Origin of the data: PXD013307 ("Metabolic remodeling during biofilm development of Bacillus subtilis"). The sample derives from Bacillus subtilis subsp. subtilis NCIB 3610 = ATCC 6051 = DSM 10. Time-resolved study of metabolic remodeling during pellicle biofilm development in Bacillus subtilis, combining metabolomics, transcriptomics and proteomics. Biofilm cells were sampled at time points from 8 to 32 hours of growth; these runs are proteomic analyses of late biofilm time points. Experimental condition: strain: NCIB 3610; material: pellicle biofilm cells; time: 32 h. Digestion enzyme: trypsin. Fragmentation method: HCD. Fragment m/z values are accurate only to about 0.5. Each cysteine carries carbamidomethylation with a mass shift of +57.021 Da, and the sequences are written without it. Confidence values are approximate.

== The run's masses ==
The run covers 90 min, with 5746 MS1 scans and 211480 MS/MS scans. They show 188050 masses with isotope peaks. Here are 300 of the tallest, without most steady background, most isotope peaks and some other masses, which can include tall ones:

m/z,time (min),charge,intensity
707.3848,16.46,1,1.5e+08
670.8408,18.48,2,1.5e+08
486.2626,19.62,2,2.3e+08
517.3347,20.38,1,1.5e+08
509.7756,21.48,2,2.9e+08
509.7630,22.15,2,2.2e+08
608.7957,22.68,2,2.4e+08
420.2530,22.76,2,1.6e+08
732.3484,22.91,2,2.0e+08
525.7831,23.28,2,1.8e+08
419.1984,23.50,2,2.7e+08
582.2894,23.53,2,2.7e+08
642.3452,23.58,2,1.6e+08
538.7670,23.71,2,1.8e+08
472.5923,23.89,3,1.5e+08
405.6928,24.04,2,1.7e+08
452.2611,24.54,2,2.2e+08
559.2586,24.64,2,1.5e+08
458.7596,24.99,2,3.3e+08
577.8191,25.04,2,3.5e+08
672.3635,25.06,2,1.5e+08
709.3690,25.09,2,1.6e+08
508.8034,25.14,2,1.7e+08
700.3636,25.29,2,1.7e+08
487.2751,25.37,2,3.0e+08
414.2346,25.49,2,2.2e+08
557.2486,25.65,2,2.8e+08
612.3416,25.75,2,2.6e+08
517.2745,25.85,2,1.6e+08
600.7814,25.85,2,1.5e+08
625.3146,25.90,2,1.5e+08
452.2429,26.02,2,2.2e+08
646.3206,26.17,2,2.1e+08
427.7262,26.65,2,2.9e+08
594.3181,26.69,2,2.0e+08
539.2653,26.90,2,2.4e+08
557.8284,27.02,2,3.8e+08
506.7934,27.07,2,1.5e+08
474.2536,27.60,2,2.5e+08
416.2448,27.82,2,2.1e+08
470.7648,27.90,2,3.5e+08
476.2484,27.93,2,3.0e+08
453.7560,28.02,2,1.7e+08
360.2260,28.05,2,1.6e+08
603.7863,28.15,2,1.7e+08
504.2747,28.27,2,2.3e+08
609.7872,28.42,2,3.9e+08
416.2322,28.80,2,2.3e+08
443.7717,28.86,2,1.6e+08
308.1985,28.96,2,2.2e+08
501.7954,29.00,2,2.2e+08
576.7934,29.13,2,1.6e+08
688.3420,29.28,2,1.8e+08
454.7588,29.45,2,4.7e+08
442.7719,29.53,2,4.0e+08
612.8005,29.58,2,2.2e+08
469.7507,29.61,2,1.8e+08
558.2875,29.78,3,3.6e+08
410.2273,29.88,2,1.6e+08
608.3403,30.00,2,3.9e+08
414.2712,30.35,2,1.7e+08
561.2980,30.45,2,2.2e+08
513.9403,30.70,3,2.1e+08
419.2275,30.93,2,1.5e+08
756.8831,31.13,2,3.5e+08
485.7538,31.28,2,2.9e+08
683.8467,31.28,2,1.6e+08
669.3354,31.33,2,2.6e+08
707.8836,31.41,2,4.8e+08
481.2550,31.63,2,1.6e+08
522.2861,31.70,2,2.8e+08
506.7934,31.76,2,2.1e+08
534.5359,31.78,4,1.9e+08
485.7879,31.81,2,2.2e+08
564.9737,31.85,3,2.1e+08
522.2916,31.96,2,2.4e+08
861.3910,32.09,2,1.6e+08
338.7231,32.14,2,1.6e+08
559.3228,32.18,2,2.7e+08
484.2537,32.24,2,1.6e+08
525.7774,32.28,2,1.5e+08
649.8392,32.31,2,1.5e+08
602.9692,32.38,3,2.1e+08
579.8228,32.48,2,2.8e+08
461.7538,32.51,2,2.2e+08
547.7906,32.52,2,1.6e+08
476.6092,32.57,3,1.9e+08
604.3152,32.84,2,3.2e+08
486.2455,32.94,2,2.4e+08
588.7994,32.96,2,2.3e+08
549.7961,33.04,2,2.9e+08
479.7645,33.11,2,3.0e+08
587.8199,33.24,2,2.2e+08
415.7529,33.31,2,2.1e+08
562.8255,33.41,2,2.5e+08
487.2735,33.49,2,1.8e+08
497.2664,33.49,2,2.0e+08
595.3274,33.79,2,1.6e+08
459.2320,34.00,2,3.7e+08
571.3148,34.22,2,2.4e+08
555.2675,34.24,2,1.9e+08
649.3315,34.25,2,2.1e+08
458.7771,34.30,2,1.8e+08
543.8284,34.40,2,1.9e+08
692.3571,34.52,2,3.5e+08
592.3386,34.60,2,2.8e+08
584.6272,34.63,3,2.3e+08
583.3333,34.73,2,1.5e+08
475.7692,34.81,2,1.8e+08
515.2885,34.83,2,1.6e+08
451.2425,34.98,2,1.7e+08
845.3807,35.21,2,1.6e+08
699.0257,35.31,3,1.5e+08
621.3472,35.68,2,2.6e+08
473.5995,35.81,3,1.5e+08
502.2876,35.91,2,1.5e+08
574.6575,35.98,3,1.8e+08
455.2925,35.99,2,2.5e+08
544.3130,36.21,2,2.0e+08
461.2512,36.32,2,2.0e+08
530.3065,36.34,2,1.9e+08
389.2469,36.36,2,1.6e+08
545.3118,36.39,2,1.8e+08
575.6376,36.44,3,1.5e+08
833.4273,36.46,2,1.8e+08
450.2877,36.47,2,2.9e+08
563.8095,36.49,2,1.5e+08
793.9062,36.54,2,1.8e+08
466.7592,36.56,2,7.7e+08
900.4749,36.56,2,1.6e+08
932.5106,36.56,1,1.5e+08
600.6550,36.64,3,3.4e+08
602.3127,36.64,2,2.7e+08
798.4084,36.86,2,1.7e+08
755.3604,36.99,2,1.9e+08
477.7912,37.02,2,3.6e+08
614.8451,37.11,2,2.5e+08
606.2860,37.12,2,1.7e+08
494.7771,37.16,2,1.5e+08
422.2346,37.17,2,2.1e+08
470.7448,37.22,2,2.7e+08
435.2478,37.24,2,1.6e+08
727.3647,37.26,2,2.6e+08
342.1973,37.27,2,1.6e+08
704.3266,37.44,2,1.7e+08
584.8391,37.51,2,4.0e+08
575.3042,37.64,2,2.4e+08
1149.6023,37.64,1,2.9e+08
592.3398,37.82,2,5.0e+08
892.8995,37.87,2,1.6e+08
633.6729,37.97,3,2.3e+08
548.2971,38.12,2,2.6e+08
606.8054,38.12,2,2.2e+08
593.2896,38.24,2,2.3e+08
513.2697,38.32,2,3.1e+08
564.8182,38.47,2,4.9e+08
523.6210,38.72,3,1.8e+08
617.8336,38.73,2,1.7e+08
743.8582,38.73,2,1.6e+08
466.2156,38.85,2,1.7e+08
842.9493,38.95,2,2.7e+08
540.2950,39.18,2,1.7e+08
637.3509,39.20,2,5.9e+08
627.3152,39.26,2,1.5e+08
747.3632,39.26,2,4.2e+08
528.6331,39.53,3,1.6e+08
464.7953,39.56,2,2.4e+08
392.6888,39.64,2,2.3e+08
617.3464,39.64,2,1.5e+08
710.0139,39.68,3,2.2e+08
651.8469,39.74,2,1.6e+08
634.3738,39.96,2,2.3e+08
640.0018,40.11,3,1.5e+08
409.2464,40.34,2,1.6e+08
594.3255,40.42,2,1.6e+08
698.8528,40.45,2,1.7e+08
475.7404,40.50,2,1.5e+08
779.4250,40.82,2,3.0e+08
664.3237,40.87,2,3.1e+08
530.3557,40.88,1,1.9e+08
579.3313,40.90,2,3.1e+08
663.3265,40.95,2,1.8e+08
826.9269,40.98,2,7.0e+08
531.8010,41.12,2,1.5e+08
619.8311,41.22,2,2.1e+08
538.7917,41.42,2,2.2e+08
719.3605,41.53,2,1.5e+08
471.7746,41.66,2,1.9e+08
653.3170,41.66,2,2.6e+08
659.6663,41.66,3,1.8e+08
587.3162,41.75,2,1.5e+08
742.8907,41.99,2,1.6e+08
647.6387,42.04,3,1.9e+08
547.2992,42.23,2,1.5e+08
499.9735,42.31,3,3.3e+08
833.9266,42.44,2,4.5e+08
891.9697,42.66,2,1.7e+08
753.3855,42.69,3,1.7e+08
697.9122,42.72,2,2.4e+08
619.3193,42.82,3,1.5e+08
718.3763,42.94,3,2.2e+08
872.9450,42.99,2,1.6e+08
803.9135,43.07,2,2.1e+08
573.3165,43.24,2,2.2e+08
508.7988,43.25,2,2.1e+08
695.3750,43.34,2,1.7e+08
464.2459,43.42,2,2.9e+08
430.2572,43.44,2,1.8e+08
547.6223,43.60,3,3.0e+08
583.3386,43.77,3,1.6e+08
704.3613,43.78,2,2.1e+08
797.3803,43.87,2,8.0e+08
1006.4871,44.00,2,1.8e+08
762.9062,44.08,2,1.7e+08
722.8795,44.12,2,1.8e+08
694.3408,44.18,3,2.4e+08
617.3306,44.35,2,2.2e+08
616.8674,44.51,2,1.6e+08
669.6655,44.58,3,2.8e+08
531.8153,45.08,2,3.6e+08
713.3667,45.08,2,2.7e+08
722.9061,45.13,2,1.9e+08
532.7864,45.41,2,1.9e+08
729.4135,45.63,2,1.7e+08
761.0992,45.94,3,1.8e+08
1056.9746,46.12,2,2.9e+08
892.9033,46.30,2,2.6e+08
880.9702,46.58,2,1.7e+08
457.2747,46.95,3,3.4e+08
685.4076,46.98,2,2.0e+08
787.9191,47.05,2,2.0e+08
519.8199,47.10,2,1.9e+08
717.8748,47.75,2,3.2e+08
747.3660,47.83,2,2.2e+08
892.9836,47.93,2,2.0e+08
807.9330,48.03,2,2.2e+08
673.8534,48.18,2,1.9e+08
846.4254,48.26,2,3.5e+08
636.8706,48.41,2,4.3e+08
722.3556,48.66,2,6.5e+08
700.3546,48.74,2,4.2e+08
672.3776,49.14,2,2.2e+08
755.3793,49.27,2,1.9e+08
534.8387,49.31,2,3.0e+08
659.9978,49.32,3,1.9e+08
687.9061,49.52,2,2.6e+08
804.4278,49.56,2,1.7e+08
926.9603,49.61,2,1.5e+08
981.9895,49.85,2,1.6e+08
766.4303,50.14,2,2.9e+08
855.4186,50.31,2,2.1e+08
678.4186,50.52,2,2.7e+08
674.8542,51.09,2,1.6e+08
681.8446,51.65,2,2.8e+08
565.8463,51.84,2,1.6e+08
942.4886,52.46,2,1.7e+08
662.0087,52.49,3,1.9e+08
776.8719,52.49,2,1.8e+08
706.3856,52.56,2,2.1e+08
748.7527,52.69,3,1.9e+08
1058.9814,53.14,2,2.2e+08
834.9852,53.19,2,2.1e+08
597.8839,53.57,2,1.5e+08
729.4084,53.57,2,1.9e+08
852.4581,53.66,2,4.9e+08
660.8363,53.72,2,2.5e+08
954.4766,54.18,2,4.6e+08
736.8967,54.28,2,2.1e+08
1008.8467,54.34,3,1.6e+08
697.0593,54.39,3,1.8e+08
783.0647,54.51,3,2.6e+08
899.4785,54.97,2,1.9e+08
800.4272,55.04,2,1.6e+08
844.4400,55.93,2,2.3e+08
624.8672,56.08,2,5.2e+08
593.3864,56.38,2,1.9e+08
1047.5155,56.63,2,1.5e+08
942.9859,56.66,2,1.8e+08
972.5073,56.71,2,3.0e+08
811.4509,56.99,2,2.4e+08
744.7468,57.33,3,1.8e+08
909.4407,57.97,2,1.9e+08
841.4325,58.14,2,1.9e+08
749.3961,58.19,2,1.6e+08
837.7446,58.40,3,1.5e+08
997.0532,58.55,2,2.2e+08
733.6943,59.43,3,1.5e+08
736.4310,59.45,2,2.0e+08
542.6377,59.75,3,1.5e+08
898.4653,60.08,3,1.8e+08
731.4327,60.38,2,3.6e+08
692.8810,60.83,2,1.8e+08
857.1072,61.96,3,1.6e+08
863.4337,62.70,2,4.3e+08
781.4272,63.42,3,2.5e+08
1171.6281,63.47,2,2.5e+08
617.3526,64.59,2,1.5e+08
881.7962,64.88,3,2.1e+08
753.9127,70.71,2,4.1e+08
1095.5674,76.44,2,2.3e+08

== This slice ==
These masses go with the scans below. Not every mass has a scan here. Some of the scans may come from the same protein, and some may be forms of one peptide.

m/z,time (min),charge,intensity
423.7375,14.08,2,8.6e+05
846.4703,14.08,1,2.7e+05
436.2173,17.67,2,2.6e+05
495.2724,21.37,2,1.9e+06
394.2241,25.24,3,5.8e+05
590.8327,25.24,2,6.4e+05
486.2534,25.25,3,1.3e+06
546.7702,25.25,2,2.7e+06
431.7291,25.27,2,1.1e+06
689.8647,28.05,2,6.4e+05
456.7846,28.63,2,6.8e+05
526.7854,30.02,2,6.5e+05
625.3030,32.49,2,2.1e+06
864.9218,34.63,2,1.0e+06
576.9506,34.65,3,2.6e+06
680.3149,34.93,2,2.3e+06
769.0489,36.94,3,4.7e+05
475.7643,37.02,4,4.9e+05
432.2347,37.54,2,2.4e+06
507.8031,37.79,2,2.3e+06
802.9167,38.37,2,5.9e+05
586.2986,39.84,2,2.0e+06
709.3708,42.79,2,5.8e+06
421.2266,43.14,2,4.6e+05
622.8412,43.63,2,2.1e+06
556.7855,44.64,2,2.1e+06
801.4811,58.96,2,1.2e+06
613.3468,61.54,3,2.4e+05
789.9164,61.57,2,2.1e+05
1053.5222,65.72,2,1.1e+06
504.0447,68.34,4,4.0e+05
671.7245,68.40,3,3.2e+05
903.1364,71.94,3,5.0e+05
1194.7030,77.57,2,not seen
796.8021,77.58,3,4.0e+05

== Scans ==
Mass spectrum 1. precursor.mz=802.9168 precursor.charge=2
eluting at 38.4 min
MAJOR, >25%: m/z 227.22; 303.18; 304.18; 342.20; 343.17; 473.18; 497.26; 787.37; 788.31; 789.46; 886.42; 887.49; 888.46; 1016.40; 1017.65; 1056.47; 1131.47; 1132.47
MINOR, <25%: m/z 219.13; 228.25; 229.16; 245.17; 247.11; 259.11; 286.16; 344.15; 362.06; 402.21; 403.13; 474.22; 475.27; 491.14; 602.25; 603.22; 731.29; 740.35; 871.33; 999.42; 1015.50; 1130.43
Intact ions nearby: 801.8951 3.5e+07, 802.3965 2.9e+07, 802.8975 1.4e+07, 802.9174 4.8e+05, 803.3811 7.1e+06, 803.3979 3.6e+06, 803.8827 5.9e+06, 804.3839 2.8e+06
Peptide: SGSGETIQVNLSSAVR
Confidence in the match: weak, 60%
Protein: Putative uncharacterized protein YvcB (yvcB, O06966), if the peptide is right
Labelled peaks: a_6 491.14; y_14^2 731.29

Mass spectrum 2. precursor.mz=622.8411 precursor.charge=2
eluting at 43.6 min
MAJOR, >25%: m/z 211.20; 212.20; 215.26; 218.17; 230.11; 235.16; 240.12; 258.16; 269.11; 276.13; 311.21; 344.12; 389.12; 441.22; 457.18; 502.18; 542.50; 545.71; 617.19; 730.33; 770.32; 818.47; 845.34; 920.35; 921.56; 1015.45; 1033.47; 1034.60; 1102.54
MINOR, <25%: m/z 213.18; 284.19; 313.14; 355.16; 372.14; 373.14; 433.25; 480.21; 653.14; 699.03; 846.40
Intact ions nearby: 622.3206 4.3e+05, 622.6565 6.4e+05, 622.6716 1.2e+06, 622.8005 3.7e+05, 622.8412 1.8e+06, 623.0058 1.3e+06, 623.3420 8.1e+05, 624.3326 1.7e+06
Peptide: AASGIDIDLIEK
Confidence in the match: very strong, 99%
Protein: Putative uncharacterized protein YvcB (yvcB, O06966)
Labelled peaks: b_3 230.11; b_4-H2O 269.11; y_2 276.13; a_5 or y_3-NH3 372.14; y_3 389.12; y_8^2 480.21; y_4 502.18; y_5 617.19; y_6 730.33; y_7 845.34; y_7 13C 846.40; y_9 1015.45; y_10 1102.54

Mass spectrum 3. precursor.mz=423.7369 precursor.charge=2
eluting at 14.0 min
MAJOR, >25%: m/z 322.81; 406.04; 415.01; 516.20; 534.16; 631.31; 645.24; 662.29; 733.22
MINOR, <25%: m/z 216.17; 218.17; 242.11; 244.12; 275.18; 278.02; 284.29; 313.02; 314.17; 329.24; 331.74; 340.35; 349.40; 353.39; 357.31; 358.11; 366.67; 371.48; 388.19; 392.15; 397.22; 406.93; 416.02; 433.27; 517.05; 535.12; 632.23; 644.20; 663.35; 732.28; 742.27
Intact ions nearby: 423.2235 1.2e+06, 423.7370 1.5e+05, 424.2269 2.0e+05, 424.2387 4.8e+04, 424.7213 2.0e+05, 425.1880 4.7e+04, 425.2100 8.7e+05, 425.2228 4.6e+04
Peptide: NTDGALKK
Confidence in the match: strong, 90%
Protein: Putative uncharacterized protein YvcB (yvcB, O06966)
Labelled peaks: b_2 216.17; y_2 275.18; b_3-H2O 313.02; b_3-NH3 314.17; y_7^2 366.67; y_3 or b_4 388.19; p-H2O^2 415.01; y_5 516.20; y_5 13C 517.05; y_6 631.31; y_6 13C 632.23; y_7 732.28

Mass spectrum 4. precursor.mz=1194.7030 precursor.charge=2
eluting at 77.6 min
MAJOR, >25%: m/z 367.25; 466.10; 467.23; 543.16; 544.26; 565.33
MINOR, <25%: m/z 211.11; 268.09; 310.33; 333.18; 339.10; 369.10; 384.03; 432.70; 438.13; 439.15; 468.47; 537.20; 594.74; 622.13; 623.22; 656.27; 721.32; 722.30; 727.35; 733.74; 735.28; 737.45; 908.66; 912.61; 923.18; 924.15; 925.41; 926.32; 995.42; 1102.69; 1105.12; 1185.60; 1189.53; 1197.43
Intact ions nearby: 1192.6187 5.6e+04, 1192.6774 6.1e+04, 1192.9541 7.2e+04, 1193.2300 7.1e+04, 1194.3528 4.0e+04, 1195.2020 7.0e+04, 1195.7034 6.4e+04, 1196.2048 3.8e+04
Peptide: VPLGVVGVISPWNFPVAIPIWK
Confidence in the match: very strong, 99%
Protein: Alpha-ketoglutaric semialdehyde dehydrogenase (gucD, P42236)
Labelled peaks: b_3 310.33; y_2 333.18; a_4 339.10; b_4 367.25; a_5 438.13; b_5 466.10; a_6 537.20; y_4 543.16; y_4 13C 544.26; b_6 565.33; b_7 622.13; y_5 656.27; b_8 721.32; y_6 727.35; y_16^2 912.61; p-H2O^2 1185.60

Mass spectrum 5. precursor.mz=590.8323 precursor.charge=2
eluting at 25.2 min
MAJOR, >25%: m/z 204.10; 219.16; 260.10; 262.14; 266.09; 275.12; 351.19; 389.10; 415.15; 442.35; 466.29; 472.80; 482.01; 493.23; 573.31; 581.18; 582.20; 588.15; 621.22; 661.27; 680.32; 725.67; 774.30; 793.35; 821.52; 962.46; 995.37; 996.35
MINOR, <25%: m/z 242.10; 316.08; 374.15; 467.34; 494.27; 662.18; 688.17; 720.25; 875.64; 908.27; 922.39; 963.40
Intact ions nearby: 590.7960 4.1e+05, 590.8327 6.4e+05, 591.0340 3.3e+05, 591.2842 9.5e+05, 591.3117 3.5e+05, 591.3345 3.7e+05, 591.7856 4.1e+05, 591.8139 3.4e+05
Peptide: FASTIASEVKK
Confidence in the match: very strong, 99%
Protein: Putative uncharacterized protein YvcB (yvcB, O06966)
Labelled peaks: b_2 219.16; y_2 275.12; y_3 374.15; b_4-H2O 389.10; y_9-H2O^2 472.80; y_9^2 482.01; y_6 661.27; y_6 13C 662.18; y_7 774.30; y_8 875.64; y_9 962.46; y_9 13C 963.40

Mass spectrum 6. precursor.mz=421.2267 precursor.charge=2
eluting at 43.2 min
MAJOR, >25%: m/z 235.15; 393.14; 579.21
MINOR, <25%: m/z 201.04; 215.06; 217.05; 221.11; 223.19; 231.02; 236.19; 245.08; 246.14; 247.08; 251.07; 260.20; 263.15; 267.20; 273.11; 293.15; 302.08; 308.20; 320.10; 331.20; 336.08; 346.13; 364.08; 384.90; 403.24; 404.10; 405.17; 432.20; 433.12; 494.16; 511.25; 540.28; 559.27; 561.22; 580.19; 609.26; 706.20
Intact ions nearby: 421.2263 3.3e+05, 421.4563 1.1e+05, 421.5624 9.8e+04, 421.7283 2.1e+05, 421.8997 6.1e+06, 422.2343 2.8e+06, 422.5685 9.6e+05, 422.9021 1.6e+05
Peptide: DFFTAIK
Confidence in the match: very strong, 99%
Protein: Alpha-ketoglutaric semialdehyde dehydrogenase (gucD, P42236)
Labelled peaks: a_2 235.15; b_2-H2O 245.08; y_2 260.20; b_2 263.15; y_3 331.20; y_4 432.20; y_4 13C 433.12; b_4 511.25; y_5-H2O 561.22; y_5 579.21; y_5 13C 580.19

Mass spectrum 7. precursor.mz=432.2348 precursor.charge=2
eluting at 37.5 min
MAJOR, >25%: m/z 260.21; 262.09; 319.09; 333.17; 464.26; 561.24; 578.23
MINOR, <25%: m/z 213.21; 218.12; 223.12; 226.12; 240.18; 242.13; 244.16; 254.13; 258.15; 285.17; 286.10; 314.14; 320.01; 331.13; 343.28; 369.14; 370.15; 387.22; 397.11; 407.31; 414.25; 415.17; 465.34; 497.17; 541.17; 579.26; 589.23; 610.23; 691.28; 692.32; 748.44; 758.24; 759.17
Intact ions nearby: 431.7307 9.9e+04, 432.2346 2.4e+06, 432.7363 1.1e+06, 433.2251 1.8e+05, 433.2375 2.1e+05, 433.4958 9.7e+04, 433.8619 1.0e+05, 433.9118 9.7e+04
Peptide: DGLNGFIK
Confidence in the match: very strong, 99%
Protein: Putative uncharacterized protein YvcB (yvcB, O06966)
Labelled peaks: y_2-H2O 242.13; a_3 258.15; y_2 260.21; b_3 286.10; y_3 407.31; y_4 464.26; y_4 13C 465.34; y_5-NH3 561.24; y_5 578.23; y_5 13C 579.26; y_6 691.28; y_6 13C 692.32; y_7 748.44

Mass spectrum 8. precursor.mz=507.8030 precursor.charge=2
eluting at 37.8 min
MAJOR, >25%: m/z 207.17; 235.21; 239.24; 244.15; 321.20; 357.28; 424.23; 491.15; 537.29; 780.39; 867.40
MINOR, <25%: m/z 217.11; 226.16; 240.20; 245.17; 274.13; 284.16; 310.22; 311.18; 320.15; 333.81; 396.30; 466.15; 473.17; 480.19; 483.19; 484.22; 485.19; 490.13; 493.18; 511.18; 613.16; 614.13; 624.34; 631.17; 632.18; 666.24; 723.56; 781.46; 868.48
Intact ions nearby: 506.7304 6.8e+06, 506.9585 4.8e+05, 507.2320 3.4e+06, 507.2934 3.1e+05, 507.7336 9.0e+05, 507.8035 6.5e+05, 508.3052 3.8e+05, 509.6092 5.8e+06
Peptide: FSGGPVIIPK
Confidence in the match: very strong, 99%
Protein: Lactate utilization protein C (lutC, O32259)
Labelled peaks: a_2 207.17; b_2-H2O 217.11; y_2-H2O 226.16; b_2 235.21; y_2 244.15; b_3-H2O 274.13; a_4 321.20; y_6^2 333.81; y_3 357.28; y_6 666.24; y_7 723.56; y_8 780.39; y_8 13C 781.46; y_9 867.40

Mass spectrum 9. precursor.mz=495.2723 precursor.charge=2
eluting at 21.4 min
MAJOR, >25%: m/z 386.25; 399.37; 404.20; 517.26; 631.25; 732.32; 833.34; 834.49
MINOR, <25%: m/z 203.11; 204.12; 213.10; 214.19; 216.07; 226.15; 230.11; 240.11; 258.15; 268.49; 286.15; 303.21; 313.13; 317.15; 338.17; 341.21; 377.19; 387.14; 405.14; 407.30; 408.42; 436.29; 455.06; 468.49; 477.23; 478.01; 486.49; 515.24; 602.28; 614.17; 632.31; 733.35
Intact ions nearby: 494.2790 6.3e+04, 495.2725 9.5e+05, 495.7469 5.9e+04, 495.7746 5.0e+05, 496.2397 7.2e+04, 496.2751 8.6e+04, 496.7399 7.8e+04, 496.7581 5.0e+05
Peptide: GVTTNITQR
Confidence in the match: very strong, 99%
Protein: Putative uncharacterized protein YvcB (yvcB, O06966)
Labelled peaks: a_3 230.11; b_3-H2O 240.11; b_3 258.15; y_2-NH3 286.15; y_2 303.21; b_4-H2O 341.21; y_3 404.20; y_3 13C 405.14; p-H2O^2 486.49; y_4 517.26; y_5 631.25; y_5 13C 632.31; y_6 732.32; y_6 13C 733.35; y_7 833.34; y_7 13C 834.49

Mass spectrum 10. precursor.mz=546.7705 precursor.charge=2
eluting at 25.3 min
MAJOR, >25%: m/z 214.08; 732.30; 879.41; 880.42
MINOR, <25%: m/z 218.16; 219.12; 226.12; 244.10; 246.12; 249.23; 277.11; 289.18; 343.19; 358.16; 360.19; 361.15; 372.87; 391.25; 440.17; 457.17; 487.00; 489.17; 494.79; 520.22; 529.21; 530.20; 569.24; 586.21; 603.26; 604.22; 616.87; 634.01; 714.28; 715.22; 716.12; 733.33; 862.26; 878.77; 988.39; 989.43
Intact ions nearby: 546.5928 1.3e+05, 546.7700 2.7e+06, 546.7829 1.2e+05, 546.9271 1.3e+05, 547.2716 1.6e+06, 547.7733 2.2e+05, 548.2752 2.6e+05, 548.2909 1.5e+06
Peptide: NVFENENVK
Confidence in the match: very strong, 99%
Protein: Putative uncharacterized protein YvcB (yvcB, O06966)
Labelled peaks: b_2 214.08; y_2 246.12; y_3 360.19; b_3 361.15; y_7^2 440.17; y_4 489.17; y_5 603.26; b_5 604.22; y_6-H2O 714.28; y_6 732.30; y_7 879.41; y_7 13C 880.42

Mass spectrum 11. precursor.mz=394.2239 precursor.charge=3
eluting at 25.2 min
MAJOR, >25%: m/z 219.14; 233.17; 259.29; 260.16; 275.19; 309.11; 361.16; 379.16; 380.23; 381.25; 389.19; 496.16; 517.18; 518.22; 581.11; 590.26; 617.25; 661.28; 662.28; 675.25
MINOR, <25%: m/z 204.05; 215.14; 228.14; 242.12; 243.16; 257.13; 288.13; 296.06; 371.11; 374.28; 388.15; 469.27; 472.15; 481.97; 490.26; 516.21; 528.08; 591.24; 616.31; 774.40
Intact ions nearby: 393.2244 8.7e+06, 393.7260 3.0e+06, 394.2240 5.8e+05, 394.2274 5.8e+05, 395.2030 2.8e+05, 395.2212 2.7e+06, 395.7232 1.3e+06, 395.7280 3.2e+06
Same neutral mass as scan 5, at another charge and at about the same time. Recurring here: that scan's b_2, y_2, y_3, y_6, y_7 and y_9^2.
Peptide: FASTIASEVKK
Confidence in the match: very strong, 99%
Protein: Putative uncharacterized protein YvcB (yvcB, O06966)
Labelled peaks: b_2 219.14; y_2-H2O 257.13; y_2 275.19; b_3-H2O 288.13; b_6^2 or y_5^2 296.06; y_3 374.28; b_4-H2O 389.19; y_9^2 481.97; y_10^2 517.18; b_10^2 518.22; y_5 590.26; y_6 661.28; y_7 774.40

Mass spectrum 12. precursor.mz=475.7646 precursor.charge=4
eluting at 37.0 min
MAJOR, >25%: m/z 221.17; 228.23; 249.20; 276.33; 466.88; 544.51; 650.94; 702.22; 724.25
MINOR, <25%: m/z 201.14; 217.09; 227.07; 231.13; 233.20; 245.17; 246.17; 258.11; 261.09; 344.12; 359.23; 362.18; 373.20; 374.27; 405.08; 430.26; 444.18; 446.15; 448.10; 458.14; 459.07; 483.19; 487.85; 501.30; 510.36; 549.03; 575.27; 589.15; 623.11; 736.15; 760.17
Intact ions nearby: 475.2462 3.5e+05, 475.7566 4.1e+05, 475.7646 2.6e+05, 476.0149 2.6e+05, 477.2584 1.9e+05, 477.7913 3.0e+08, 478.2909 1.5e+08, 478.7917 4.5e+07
Peptide: LASSAAVGGVIDVHLHPEK
Confidence in the match: very strong, 99%
Protein: Putative ring-cleaving dioxygenase MhqE (mhqE, O34543)
Labelled peaks: y_2 276.33; b_4 359.23; y_3 373.20; b_5 430.26; y_8^2 487.85; b_6 501.30; y_4 510.36; y_9^2 544.51; y_12^2 650.94; y_14^2 736.15

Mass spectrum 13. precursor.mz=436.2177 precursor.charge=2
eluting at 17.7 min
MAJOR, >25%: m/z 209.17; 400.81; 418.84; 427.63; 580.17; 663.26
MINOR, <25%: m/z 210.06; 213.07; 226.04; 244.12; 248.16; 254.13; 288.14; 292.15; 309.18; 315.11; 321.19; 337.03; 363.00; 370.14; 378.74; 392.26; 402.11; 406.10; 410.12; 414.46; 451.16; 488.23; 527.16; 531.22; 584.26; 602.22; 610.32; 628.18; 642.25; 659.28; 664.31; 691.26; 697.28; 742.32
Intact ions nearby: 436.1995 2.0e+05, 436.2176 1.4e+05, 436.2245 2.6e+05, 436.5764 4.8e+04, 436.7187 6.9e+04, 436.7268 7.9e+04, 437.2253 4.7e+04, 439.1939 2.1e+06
Peptide: DPQENLR
Confidence in the match: very strong, 99%
Protein: Putative ring-cleaving dioxygenase MhqE (mhqE, O34543)
Labelled peaks: b_2 213.07; y_2 288.14; y_6^2 378.74; y_3 402.11; p-H2O^2 427.63; y_4 531.22; b_5 584.26; y_5-NH3 642.25; y_5 659.28; b_6 697.28

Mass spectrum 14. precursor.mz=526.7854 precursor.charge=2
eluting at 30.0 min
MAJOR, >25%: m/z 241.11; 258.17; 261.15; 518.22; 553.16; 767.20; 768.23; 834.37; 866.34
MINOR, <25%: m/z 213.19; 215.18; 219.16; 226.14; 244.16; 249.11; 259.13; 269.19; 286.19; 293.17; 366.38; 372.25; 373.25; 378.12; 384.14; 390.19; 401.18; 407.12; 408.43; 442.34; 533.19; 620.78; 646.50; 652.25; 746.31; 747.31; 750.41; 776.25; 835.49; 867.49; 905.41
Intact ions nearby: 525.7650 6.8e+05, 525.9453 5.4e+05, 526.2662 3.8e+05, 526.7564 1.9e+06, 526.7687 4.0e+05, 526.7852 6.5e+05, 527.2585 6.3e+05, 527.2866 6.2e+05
Relative to scan 5, this peptide measures about 128.09 Da lighter. Recurring here: scan 5's b_2. Shifted by that mass: that scan's y_6 to 533.19 (y_5 here), y_8 to 747.31 (y_7 here), y_9 to 834.37 (y_8 here).
Peptide: FASTIASEVK
Confidence in the match: very strong, 99%
Protein: Putative uncharacterized protein YvcB (yvcB, O06966)
Labelled peaks: b_2 219.16; y_5-H2O^2 258.17; b_4 407.12; y_5 533.19; y_7 747.31; y_8 834.37; y_8 13C 835.49; y_9 905.41

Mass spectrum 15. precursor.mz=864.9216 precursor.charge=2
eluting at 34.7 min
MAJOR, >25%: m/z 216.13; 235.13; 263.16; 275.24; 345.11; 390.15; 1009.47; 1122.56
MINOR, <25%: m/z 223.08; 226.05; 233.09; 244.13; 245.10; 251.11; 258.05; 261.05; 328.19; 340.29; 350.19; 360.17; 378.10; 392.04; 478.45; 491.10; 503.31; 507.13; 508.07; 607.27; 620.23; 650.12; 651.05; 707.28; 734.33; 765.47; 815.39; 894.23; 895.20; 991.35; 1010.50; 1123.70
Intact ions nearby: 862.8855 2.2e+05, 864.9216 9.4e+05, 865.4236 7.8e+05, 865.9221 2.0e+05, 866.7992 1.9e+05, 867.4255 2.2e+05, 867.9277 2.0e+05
Peptide: VYSQEIDEDFIDKK
Confidence in the match: very strong, 99%
Protein: Putative uncharacterized protein YvcB (yvcB, O06966)
Labelled peaks: a_2 235.13; b_2 263.16; y_2 275.24; b_3 350.19; y_3 390.15; y_4 503.31; b_5 607.27; y_12^2 734.33; y_6 765.47; y_13^2 815.39; y_8 1009.47; y_8 13C 1010.50; y_9 1122.56; y_9 13C 1123.70

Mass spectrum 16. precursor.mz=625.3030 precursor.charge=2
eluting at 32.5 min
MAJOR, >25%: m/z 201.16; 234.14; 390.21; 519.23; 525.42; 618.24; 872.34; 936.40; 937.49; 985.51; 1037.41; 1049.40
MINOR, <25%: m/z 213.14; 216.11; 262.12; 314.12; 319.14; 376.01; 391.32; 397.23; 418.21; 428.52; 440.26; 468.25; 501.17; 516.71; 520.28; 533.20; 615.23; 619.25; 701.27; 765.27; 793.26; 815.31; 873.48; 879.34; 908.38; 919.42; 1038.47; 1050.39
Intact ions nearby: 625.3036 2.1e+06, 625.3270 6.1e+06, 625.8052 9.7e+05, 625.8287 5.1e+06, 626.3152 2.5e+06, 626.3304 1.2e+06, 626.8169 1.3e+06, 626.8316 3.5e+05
Peptide: IVEDMEDAISK
Confidence in the match: very strong, 99%
Protein: Putative uncharacterized protein YvcB (yvcB, O06966)
Labelled peaks: b_2 213.14; y_2-H2O 216.11; y_2 234.14; a_3 314.12; y_7^2 397.23; y_4 418.21; y_9^2 519.23; y_5 533.20; y_7 793.26; y_8 908.38; y_9 1037.41; y_9 13C 1038.47

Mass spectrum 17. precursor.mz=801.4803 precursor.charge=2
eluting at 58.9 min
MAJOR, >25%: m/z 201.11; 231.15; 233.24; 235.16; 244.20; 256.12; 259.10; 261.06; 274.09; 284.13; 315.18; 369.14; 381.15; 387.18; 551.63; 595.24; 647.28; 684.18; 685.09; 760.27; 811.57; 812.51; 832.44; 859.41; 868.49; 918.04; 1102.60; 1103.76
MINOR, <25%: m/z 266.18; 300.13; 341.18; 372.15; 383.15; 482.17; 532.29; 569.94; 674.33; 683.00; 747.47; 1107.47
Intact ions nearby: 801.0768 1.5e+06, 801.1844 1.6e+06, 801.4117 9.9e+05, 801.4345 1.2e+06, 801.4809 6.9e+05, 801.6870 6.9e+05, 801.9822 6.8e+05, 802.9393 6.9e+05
Peptide: SVSLLPTTYIAIVPK
Confidence in the match: weak, 55%
Protein: Lactate utilization protein C (lutC, O32259), if the peptide is right
Labelled peaks: y_2 244.20; b_3-H2O 256.12; b_3 274.09; b_4-H2O 369.14; b_4 387.18; b_5-H2O 482.17; y_10 1102.60; y_10 13C 1103.76

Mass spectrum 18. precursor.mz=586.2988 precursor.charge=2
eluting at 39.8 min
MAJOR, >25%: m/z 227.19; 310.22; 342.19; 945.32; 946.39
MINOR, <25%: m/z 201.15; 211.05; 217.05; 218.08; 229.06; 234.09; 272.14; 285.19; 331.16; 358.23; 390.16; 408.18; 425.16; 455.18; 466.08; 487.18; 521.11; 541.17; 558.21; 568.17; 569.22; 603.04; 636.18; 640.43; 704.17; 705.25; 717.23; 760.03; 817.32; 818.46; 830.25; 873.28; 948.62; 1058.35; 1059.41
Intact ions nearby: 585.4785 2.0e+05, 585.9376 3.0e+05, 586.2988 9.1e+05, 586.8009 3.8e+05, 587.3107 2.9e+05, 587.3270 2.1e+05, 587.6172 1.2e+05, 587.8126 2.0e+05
Peptide: LIDLEYDYK
Confidence in the match: very strong, 99%
Protein: Putative uncharacterized protein YvcB (yvcB, O06966)
Labelled peaks: b_2 227.19; y_2 310.22; b_3 342.19; y_3-NH3 408.18; y_3 425.16; b_4 455.18; y_5 717.23; y_6 830.25; y_7 945.32; y_7 13C 946.39; y_8 1058.35; y_8 13C 1059.41

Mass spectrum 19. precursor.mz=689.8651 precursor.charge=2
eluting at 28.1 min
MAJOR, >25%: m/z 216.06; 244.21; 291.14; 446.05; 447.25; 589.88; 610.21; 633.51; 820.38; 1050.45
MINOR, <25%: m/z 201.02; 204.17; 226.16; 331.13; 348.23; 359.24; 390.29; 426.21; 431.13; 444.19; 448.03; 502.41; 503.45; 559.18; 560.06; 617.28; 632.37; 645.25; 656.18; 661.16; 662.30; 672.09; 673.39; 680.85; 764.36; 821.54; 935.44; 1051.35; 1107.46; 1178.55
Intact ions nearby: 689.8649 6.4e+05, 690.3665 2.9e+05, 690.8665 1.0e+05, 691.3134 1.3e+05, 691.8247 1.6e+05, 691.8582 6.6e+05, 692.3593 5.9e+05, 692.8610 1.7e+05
Peptide: ISKDDPLYGVSGK
Confidence in the match: very strong, 99%
Protein: Putative uncharacterized protein YvcB (yvcB, O06966)
Labelled peaks: b_2 201.02; y_2 204.17; y_3 291.14; y_4 390.29; b_4-H2O 426.21; b_4 444.19; y_5 447.25; b_5 559.18; y_11^2 589.88; y_6 610.21; y_12^2 633.51; b_6 656.18; p-H2O^2 680.85; y_8 820.38; y_8 13C 821.54; y_9 935.44; y_10 1050.45; y_10 13C 1051.35; y_11 1178.55

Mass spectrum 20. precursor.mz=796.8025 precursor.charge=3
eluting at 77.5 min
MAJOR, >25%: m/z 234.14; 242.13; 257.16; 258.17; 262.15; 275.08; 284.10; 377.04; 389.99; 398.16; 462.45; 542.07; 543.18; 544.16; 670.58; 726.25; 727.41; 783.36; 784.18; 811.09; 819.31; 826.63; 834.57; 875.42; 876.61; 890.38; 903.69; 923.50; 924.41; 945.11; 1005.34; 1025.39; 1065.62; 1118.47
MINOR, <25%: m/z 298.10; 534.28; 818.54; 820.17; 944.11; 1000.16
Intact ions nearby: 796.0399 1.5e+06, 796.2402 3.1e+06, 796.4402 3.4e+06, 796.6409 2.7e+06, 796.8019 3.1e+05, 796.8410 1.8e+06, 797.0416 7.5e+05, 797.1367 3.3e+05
Peptide: VPLGVVGVISPWNFPVAIPIWK
Confidence in the match: weak, 60%
Protein: Alpha-ketoglutaric semialdehyde dehydrogenase (gucD, P42236), if the peptide is right
Labelled peaks: y_8^2 462.45; y_4 543.18; y_4 13C 544.16; y_6 727.41; y_7 826.63; b_9 or y_14^2 834.57; y_16-H2O^2 or b_10-H2O 903.69; y_8 923.50; y_8 13C 924.41

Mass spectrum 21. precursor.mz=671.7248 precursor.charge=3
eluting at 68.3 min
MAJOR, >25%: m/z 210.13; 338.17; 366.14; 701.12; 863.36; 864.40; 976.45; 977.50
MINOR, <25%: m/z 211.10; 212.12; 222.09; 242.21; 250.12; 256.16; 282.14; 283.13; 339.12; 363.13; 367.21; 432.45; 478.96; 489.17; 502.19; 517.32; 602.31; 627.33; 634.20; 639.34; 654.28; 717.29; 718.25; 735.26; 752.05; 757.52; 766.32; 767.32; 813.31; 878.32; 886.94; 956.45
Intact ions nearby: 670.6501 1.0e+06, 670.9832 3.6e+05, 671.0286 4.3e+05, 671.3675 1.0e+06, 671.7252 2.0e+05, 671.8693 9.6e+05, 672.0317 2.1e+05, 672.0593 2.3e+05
Peptide: IKEELPSFLGFLHTLLR
Confidence in the match: very strong, 99%
Protein: Putative uncharacterized protein YvcB (yvcB, O06966)
Labelled peaks: b_2 242.21; y_8^2 478.96; y_4 502.19; y_16^3 634.20; y_5 639.34; y_12^2 701.12; y_6-NH3 735.26; y_13^2 757.52; b_15^2 863.36; y_15^2 886.94; y_8 956.45

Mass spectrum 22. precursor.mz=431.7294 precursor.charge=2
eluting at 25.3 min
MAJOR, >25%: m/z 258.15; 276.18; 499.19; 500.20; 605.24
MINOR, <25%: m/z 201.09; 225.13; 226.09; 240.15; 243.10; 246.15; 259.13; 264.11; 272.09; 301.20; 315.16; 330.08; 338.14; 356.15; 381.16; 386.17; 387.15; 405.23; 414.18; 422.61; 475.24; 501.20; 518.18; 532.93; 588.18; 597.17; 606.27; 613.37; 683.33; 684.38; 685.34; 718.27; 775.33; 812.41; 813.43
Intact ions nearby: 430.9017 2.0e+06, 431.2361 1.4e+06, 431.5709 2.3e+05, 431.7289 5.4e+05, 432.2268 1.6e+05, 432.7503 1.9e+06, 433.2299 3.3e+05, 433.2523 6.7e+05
Peptide: SGLSLEEK
Confidence in the match: very strong, 99%
Protein: Putative ring-cleaving dioxygenase MhqE (mhqE, O34543)
Labelled peaks: b_3-H2O 240.15; b_3 258.15; y_2 276.18; y_3-H2O 387.15; y_3 405.23; p-H2O^2 422.61; y_4 518.18; y_5 605.24; y_5 13C 606.27; y_6 718.27; y_7 775.33

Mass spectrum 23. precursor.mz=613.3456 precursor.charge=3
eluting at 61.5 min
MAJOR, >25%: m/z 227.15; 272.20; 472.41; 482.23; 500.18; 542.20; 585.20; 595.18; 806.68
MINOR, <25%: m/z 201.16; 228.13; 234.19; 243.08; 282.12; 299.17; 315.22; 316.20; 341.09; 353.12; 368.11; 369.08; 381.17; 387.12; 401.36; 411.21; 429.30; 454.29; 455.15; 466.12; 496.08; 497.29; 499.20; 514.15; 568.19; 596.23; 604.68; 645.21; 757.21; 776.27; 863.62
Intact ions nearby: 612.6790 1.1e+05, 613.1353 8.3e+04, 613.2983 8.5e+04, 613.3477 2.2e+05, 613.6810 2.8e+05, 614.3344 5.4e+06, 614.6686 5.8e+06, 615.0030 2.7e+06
Peptide: LIVDGHSIVQMLNALSK
Confidence in the match: strong, 90%
Protein: Putative uncharacterized protein YvcB (yvcB, O06966)
Labelled peaks: b_2 227.15; y_2 234.19; y_5-H2O 514.15; y_6 645.21; y_14^2 757.21; y_7 776.27; y_15^2 806.68

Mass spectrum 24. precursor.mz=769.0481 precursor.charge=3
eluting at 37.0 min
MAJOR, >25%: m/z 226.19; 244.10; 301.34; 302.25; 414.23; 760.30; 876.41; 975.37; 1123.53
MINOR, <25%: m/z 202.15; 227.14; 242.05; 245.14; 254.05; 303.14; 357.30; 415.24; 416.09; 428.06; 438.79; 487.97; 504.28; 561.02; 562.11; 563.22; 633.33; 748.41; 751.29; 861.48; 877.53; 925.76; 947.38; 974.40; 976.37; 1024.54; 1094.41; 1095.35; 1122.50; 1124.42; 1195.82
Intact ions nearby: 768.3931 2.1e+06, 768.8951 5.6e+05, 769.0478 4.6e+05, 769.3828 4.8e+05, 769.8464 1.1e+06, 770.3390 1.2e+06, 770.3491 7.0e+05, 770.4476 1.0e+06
Peptide: NSGPVVDQLAENGYIDETQKK
Confidence in the match: very strong, 99%
Protein: Putative uncharacterized protein YvcB (yvcB, O06966)
Labelled peaks: b_2 202.15; b_3-NH3 242.05; y_4 504.28; y_5 633.33; y_6 748.41; y_7 861.48; y_15^2 876.41; y_17^2 975.37; y_8 1024.54; y_10 1195.82

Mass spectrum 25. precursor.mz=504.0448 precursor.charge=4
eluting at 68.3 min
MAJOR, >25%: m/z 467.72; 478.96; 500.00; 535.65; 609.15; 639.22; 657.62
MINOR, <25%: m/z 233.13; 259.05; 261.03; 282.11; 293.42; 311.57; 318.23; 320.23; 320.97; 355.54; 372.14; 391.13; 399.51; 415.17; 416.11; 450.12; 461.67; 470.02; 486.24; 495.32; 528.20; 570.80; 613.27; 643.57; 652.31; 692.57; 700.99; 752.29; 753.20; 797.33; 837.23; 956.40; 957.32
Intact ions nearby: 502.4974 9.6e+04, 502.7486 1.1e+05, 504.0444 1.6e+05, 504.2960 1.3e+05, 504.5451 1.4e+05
Same neutral mass as scan 21, at another charge and at about the same time. Recurring here: that scan's y_5, y_8, y_8^2 and y_12^2.
Peptide: IKEELPSFLGFLHTLLR
Confidence in the match: very strong, 99%
Protein: Putative uncharacterized protein YvcB (yvcB, O06966)
Labelled peaks: y_5^2 320.23; b_6^2 355.54; y_7^2 450.12; y_12^3 467.72; y_8^2 478.96; y_9^2 535.65; y_10^2 609.15; b_5 613.27; y_5 639.22; y_11^2 652.31; y_12^2 700.99; y_6 752.29; b_7 797.33; y_8 956.40; y_8 13C 957.32

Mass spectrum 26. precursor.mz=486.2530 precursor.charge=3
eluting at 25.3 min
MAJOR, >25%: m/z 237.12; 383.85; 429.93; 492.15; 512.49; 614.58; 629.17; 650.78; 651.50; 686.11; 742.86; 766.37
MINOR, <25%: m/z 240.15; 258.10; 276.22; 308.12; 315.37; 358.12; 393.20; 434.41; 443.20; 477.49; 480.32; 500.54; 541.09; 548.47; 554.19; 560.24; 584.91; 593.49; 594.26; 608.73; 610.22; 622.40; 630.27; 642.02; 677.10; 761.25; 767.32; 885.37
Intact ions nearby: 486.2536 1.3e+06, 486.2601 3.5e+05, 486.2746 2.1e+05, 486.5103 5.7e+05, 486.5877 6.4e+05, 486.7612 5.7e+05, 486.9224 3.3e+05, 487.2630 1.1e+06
Peptide: GVGGYGTVHHVAFR
Confidence in the match: very strong, 99%
Protein: Putative ring-cleaving dioxygenase MhqE (mhqE, O34543)
Labelled peaks: y_5^2 315.37; y_6^2 383.85; y_3 393.20; y_12^3 or b_5 434.41; p-H2O^3 480.32; y_4 492.15; y_9^2 512.49; y_11^2 622.40; y_5 629.17; y_5 13C 630.27; b_13^2 or y_12-H2O^2 642.02; y_12^2 650.78; y_6 766.37; y_6 13C 767.32

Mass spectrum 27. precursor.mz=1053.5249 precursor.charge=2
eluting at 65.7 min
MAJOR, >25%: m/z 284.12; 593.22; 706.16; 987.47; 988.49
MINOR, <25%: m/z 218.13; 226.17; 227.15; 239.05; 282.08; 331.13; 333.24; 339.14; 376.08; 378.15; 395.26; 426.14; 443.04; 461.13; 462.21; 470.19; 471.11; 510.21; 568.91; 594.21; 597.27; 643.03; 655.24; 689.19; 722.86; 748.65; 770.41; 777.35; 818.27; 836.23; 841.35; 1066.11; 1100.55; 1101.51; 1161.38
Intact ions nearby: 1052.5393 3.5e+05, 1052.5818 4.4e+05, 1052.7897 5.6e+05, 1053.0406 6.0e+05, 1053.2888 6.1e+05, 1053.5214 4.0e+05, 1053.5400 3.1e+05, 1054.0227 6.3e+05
Peptide: GLIFDDTEDLPLAIMEDAK
Confidence in the match: very strong, 99%
Protein: Putative ring-cleaving dioxygenase MhqE (mhqE, O34543)
Labelled peaks: y_2 218.13; b_3 284.12; y_3 333.24; y_4 462.21; y_5 593.22; y_5 13C 594.21; y_6-NH3 689.19; y_6 706.16; y_7 777.35; y_9 987.47; y_9 13C 988.49; y_10 1100.55

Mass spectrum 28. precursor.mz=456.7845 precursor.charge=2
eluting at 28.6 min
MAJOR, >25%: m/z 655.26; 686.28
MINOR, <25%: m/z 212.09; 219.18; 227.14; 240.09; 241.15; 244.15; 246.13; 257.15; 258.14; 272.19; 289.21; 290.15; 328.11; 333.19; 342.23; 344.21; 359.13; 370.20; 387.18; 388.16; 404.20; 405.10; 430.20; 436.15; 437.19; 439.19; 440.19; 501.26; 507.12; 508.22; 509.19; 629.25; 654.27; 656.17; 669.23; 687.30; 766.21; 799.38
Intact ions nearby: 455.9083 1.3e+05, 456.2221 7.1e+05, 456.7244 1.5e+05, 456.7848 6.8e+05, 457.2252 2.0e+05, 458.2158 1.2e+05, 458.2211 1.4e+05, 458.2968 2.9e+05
Peptide: IIGQAALAR
Confidence in the match: very strong, 98%
Protein: Alpha-ketoglutaric semialdehyde dehydrogenase (gucD, P42236)
Labelled peaks: b_2 227.14; y_2 246.13; y_3-NH3 342.23; y_3 359.13; y_4 430.20; y_5 501.26; y_6 629.25; y_7-NH3 669.23; y_7 686.28; y_7 13C 687.30; y_8 799.38

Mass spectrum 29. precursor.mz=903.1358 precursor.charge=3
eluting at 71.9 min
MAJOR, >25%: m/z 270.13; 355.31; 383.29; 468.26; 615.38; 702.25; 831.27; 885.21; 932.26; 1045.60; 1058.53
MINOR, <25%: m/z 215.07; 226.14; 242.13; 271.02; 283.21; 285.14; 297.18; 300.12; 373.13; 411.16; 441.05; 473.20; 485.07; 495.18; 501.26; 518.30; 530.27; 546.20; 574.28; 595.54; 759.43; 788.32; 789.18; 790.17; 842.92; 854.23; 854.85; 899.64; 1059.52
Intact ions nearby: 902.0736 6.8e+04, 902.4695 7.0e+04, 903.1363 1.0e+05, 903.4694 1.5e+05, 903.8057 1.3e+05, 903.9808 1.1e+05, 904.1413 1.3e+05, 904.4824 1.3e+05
Peptide: GVLLYSYDPQATIQLLTESFGYTK
Confidence in the match: strong, 90%
Protein: Putative ring-cleaving dioxygenase MhqE (mhqE, O34543)
Labelled peaks: a_3 242.13; b_3 270.13; a_4 355.31; b_4 383.29; y_3 411.16; y_4 468.26; a_5 518.30; b_5 546.20; y_5 or b_6-H2O 615.38; y_6 702.25; y_7 831.27; y_8 932.26; y_9 1045.60

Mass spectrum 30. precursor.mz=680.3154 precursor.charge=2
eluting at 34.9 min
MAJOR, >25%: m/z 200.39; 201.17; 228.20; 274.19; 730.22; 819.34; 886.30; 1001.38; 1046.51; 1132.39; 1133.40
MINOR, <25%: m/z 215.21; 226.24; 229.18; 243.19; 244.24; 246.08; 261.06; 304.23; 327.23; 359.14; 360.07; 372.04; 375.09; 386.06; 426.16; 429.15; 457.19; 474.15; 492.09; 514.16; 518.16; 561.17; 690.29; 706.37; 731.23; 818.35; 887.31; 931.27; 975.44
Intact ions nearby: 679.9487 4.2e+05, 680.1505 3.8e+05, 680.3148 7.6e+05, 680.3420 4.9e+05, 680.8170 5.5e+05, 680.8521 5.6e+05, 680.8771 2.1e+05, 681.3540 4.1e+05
Peptide: NIMDGVPDEDVR
Confidence in the match: very strong, 99%
Protein: Putative uncharacterized protein YvcB (yvcB, O06966)
Labelled peaks: b_2 228.20; y_2 274.19; b_3 359.14; y_3-NH3 372.04; b_4-NH3 457.19; b_4 474.15; b_5-NH3 514.16; y_4 518.16; y_6 730.22; y_6 13C 731.23; y_8 886.30; y_8 13C 887.31; y_9 1001.38; y_10 1132.39; y_10 13C 1133.40

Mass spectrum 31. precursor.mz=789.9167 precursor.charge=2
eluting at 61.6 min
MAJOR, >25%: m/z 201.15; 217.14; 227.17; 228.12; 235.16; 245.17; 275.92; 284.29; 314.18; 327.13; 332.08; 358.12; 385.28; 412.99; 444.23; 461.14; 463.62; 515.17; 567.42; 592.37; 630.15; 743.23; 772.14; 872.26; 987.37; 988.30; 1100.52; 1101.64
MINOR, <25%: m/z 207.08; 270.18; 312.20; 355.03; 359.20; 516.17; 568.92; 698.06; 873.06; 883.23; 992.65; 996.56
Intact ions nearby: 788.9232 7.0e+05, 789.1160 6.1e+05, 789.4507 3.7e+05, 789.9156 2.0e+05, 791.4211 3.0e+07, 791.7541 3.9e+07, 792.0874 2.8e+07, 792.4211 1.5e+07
Peptide: MLSFIDEIDAGLVR
Confidence in the match: very strong, 99%
Protein: Alpha-ketoglutaric semialdehyde dehydrogenase (gucD, P42236)
Labelled peaks: a_2 217.14; b_2-H2O 227.17; b_2 245.17; b_3-H2O 314.18; b_3 332.08; y_4 444.23; b_4-H2O 461.14; y_5 515.17; y_5 13C 516.17; b_5 592.37; y_6 630.15; y_7 743.23; y_8 872.26; y_9 987.37; y_9 13C 988.30; y_10 1100.52; y_10 13C 1101.64

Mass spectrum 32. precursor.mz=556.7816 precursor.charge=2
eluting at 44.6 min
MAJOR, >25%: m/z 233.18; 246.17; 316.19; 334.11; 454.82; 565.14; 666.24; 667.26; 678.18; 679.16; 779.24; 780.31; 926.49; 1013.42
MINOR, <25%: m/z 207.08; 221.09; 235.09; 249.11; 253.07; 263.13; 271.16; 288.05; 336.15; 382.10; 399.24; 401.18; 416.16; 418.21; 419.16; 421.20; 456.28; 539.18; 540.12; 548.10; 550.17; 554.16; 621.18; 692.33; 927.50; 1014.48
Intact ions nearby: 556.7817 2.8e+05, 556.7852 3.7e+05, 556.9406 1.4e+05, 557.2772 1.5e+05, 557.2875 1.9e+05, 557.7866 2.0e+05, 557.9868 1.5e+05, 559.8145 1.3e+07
Peptide: ADFITFGDVK
Confidence in the match: moderate, 80%
Protein: Putative uncharacterized protein YvcB (yvcB, O06966), if the peptide is right
Labelled peaks: y_2 246.17; b_3-H2O 316.19; b_3 334.11; y_4-NH3 401.18; y_4 418.21; a_4 419.16; y_8-H2O^2 454.82; y_5 565.14; y_6 666.24; y_6 13C 667.26; y_7 779.24; y_7 13C 780.31; y_8 926.49; y_8 13C 927.50

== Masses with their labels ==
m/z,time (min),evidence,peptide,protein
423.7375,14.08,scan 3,NTDGALKK,yvcB
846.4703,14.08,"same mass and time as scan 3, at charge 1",NTDGALKK,yvcB
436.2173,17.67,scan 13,DPQENLR,mhqE
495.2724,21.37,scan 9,GVTTNITQR,yvcB
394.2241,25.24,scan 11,FASTIASEVKK,yvcB
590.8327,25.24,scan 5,FASTIASEVKK,yvcB
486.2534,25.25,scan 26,GVGGYGTVHHVAFR,mhqE
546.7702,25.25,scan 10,NVFENENVK,yvcB
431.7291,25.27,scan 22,SGLSLEEK,mhqE
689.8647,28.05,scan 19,ISKDDPLYGVSGK,yvcB
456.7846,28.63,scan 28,IIGQAALAR,gucD
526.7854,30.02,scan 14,FASTIASEVK,yvcB
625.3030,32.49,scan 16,IVEDMEDAISK,yvcB
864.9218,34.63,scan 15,VYSQEIDEDFIDKK,yvcB
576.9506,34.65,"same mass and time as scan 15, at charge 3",VYSQEIDEDFIDKK,yvcB
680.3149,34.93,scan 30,NIMDGVPDEDVR,yvcB
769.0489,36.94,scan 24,NSGPVVDQLAENGYIDETQKK,yvcB
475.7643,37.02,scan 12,LASSAAVGGVIDVHLHPEK,mhqE
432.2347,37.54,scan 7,DGLNGFIK,yvcB
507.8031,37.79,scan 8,FSGGPVIIPK,lutC
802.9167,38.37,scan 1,SGSGETIQVNLSSAVR (uncertain),"yvcB, if the peptide is right"
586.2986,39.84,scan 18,LIDLEYDYK,yvcB
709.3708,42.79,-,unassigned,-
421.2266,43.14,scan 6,DFFTAIK,gucD
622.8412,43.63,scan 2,AASGIDIDLIEK,yvcB
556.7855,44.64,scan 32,ADFITFGDVK (uncertain),"yvcB, if the peptide is right"
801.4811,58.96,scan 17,SVSLLPTTYIAIVPK (uncertain),"lutC, if the peptide is right"
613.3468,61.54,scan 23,LIVDGHSIVQMLNALSK,yvcB
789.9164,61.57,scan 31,MLSFIDEIDAGLVR,gucD
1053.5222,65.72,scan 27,GLIFDDTEDLPLAIMEDAK,mhqE
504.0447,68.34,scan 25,IKEELPSFLGFLHTLLR,yvcB
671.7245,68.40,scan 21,IKEELPSFLGFLHTLLR,yvcB
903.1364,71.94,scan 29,GVLLYSYDPQATIQLLTESFGYTK,mhqE
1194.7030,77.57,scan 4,VPLGVVGVISPWNFPVAIPIWK,gucD
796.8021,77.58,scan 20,VPLGVVGVISPWNFPVAIPIWK (uncertain),"gucD, if the peptide is right"

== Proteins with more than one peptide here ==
- Scans 2, 3, 5, 7, 9, 10, 11, 14, 15, 16, 18, 19, 21, 23, 24, 25 and 30: 15 peptides of Putative uncharacterized protein YvcB (yvcB, O06966). These scans cover residues 5-13, 16-24, 27-37, 236-257, 280-291, 307-326, 329-336, 354-391, 457-473, 513-523 and 527-540 of its 636 residues. Scans 1 and 32 may belong here too.
- Scans 4, 6, 28 and 31: 4 peptides of Alpha-ketoglutaric semialdehyde dehydrogenase (gucD, P42236). These scans cover residues 145-166, 240-248, 430-443 and 476-482 of its 488 residues. Scan 20 may belong here too.
- Scans 12, 13, 22, 26, 27 and 29: 6 peptides of Putative ring-cleaving dioxygenase MhqE (mhqE, O34543). These scans cover residues 15-21, 99-106, 113-131, 153-176, 186-204 and 206-219 of its 303 residues.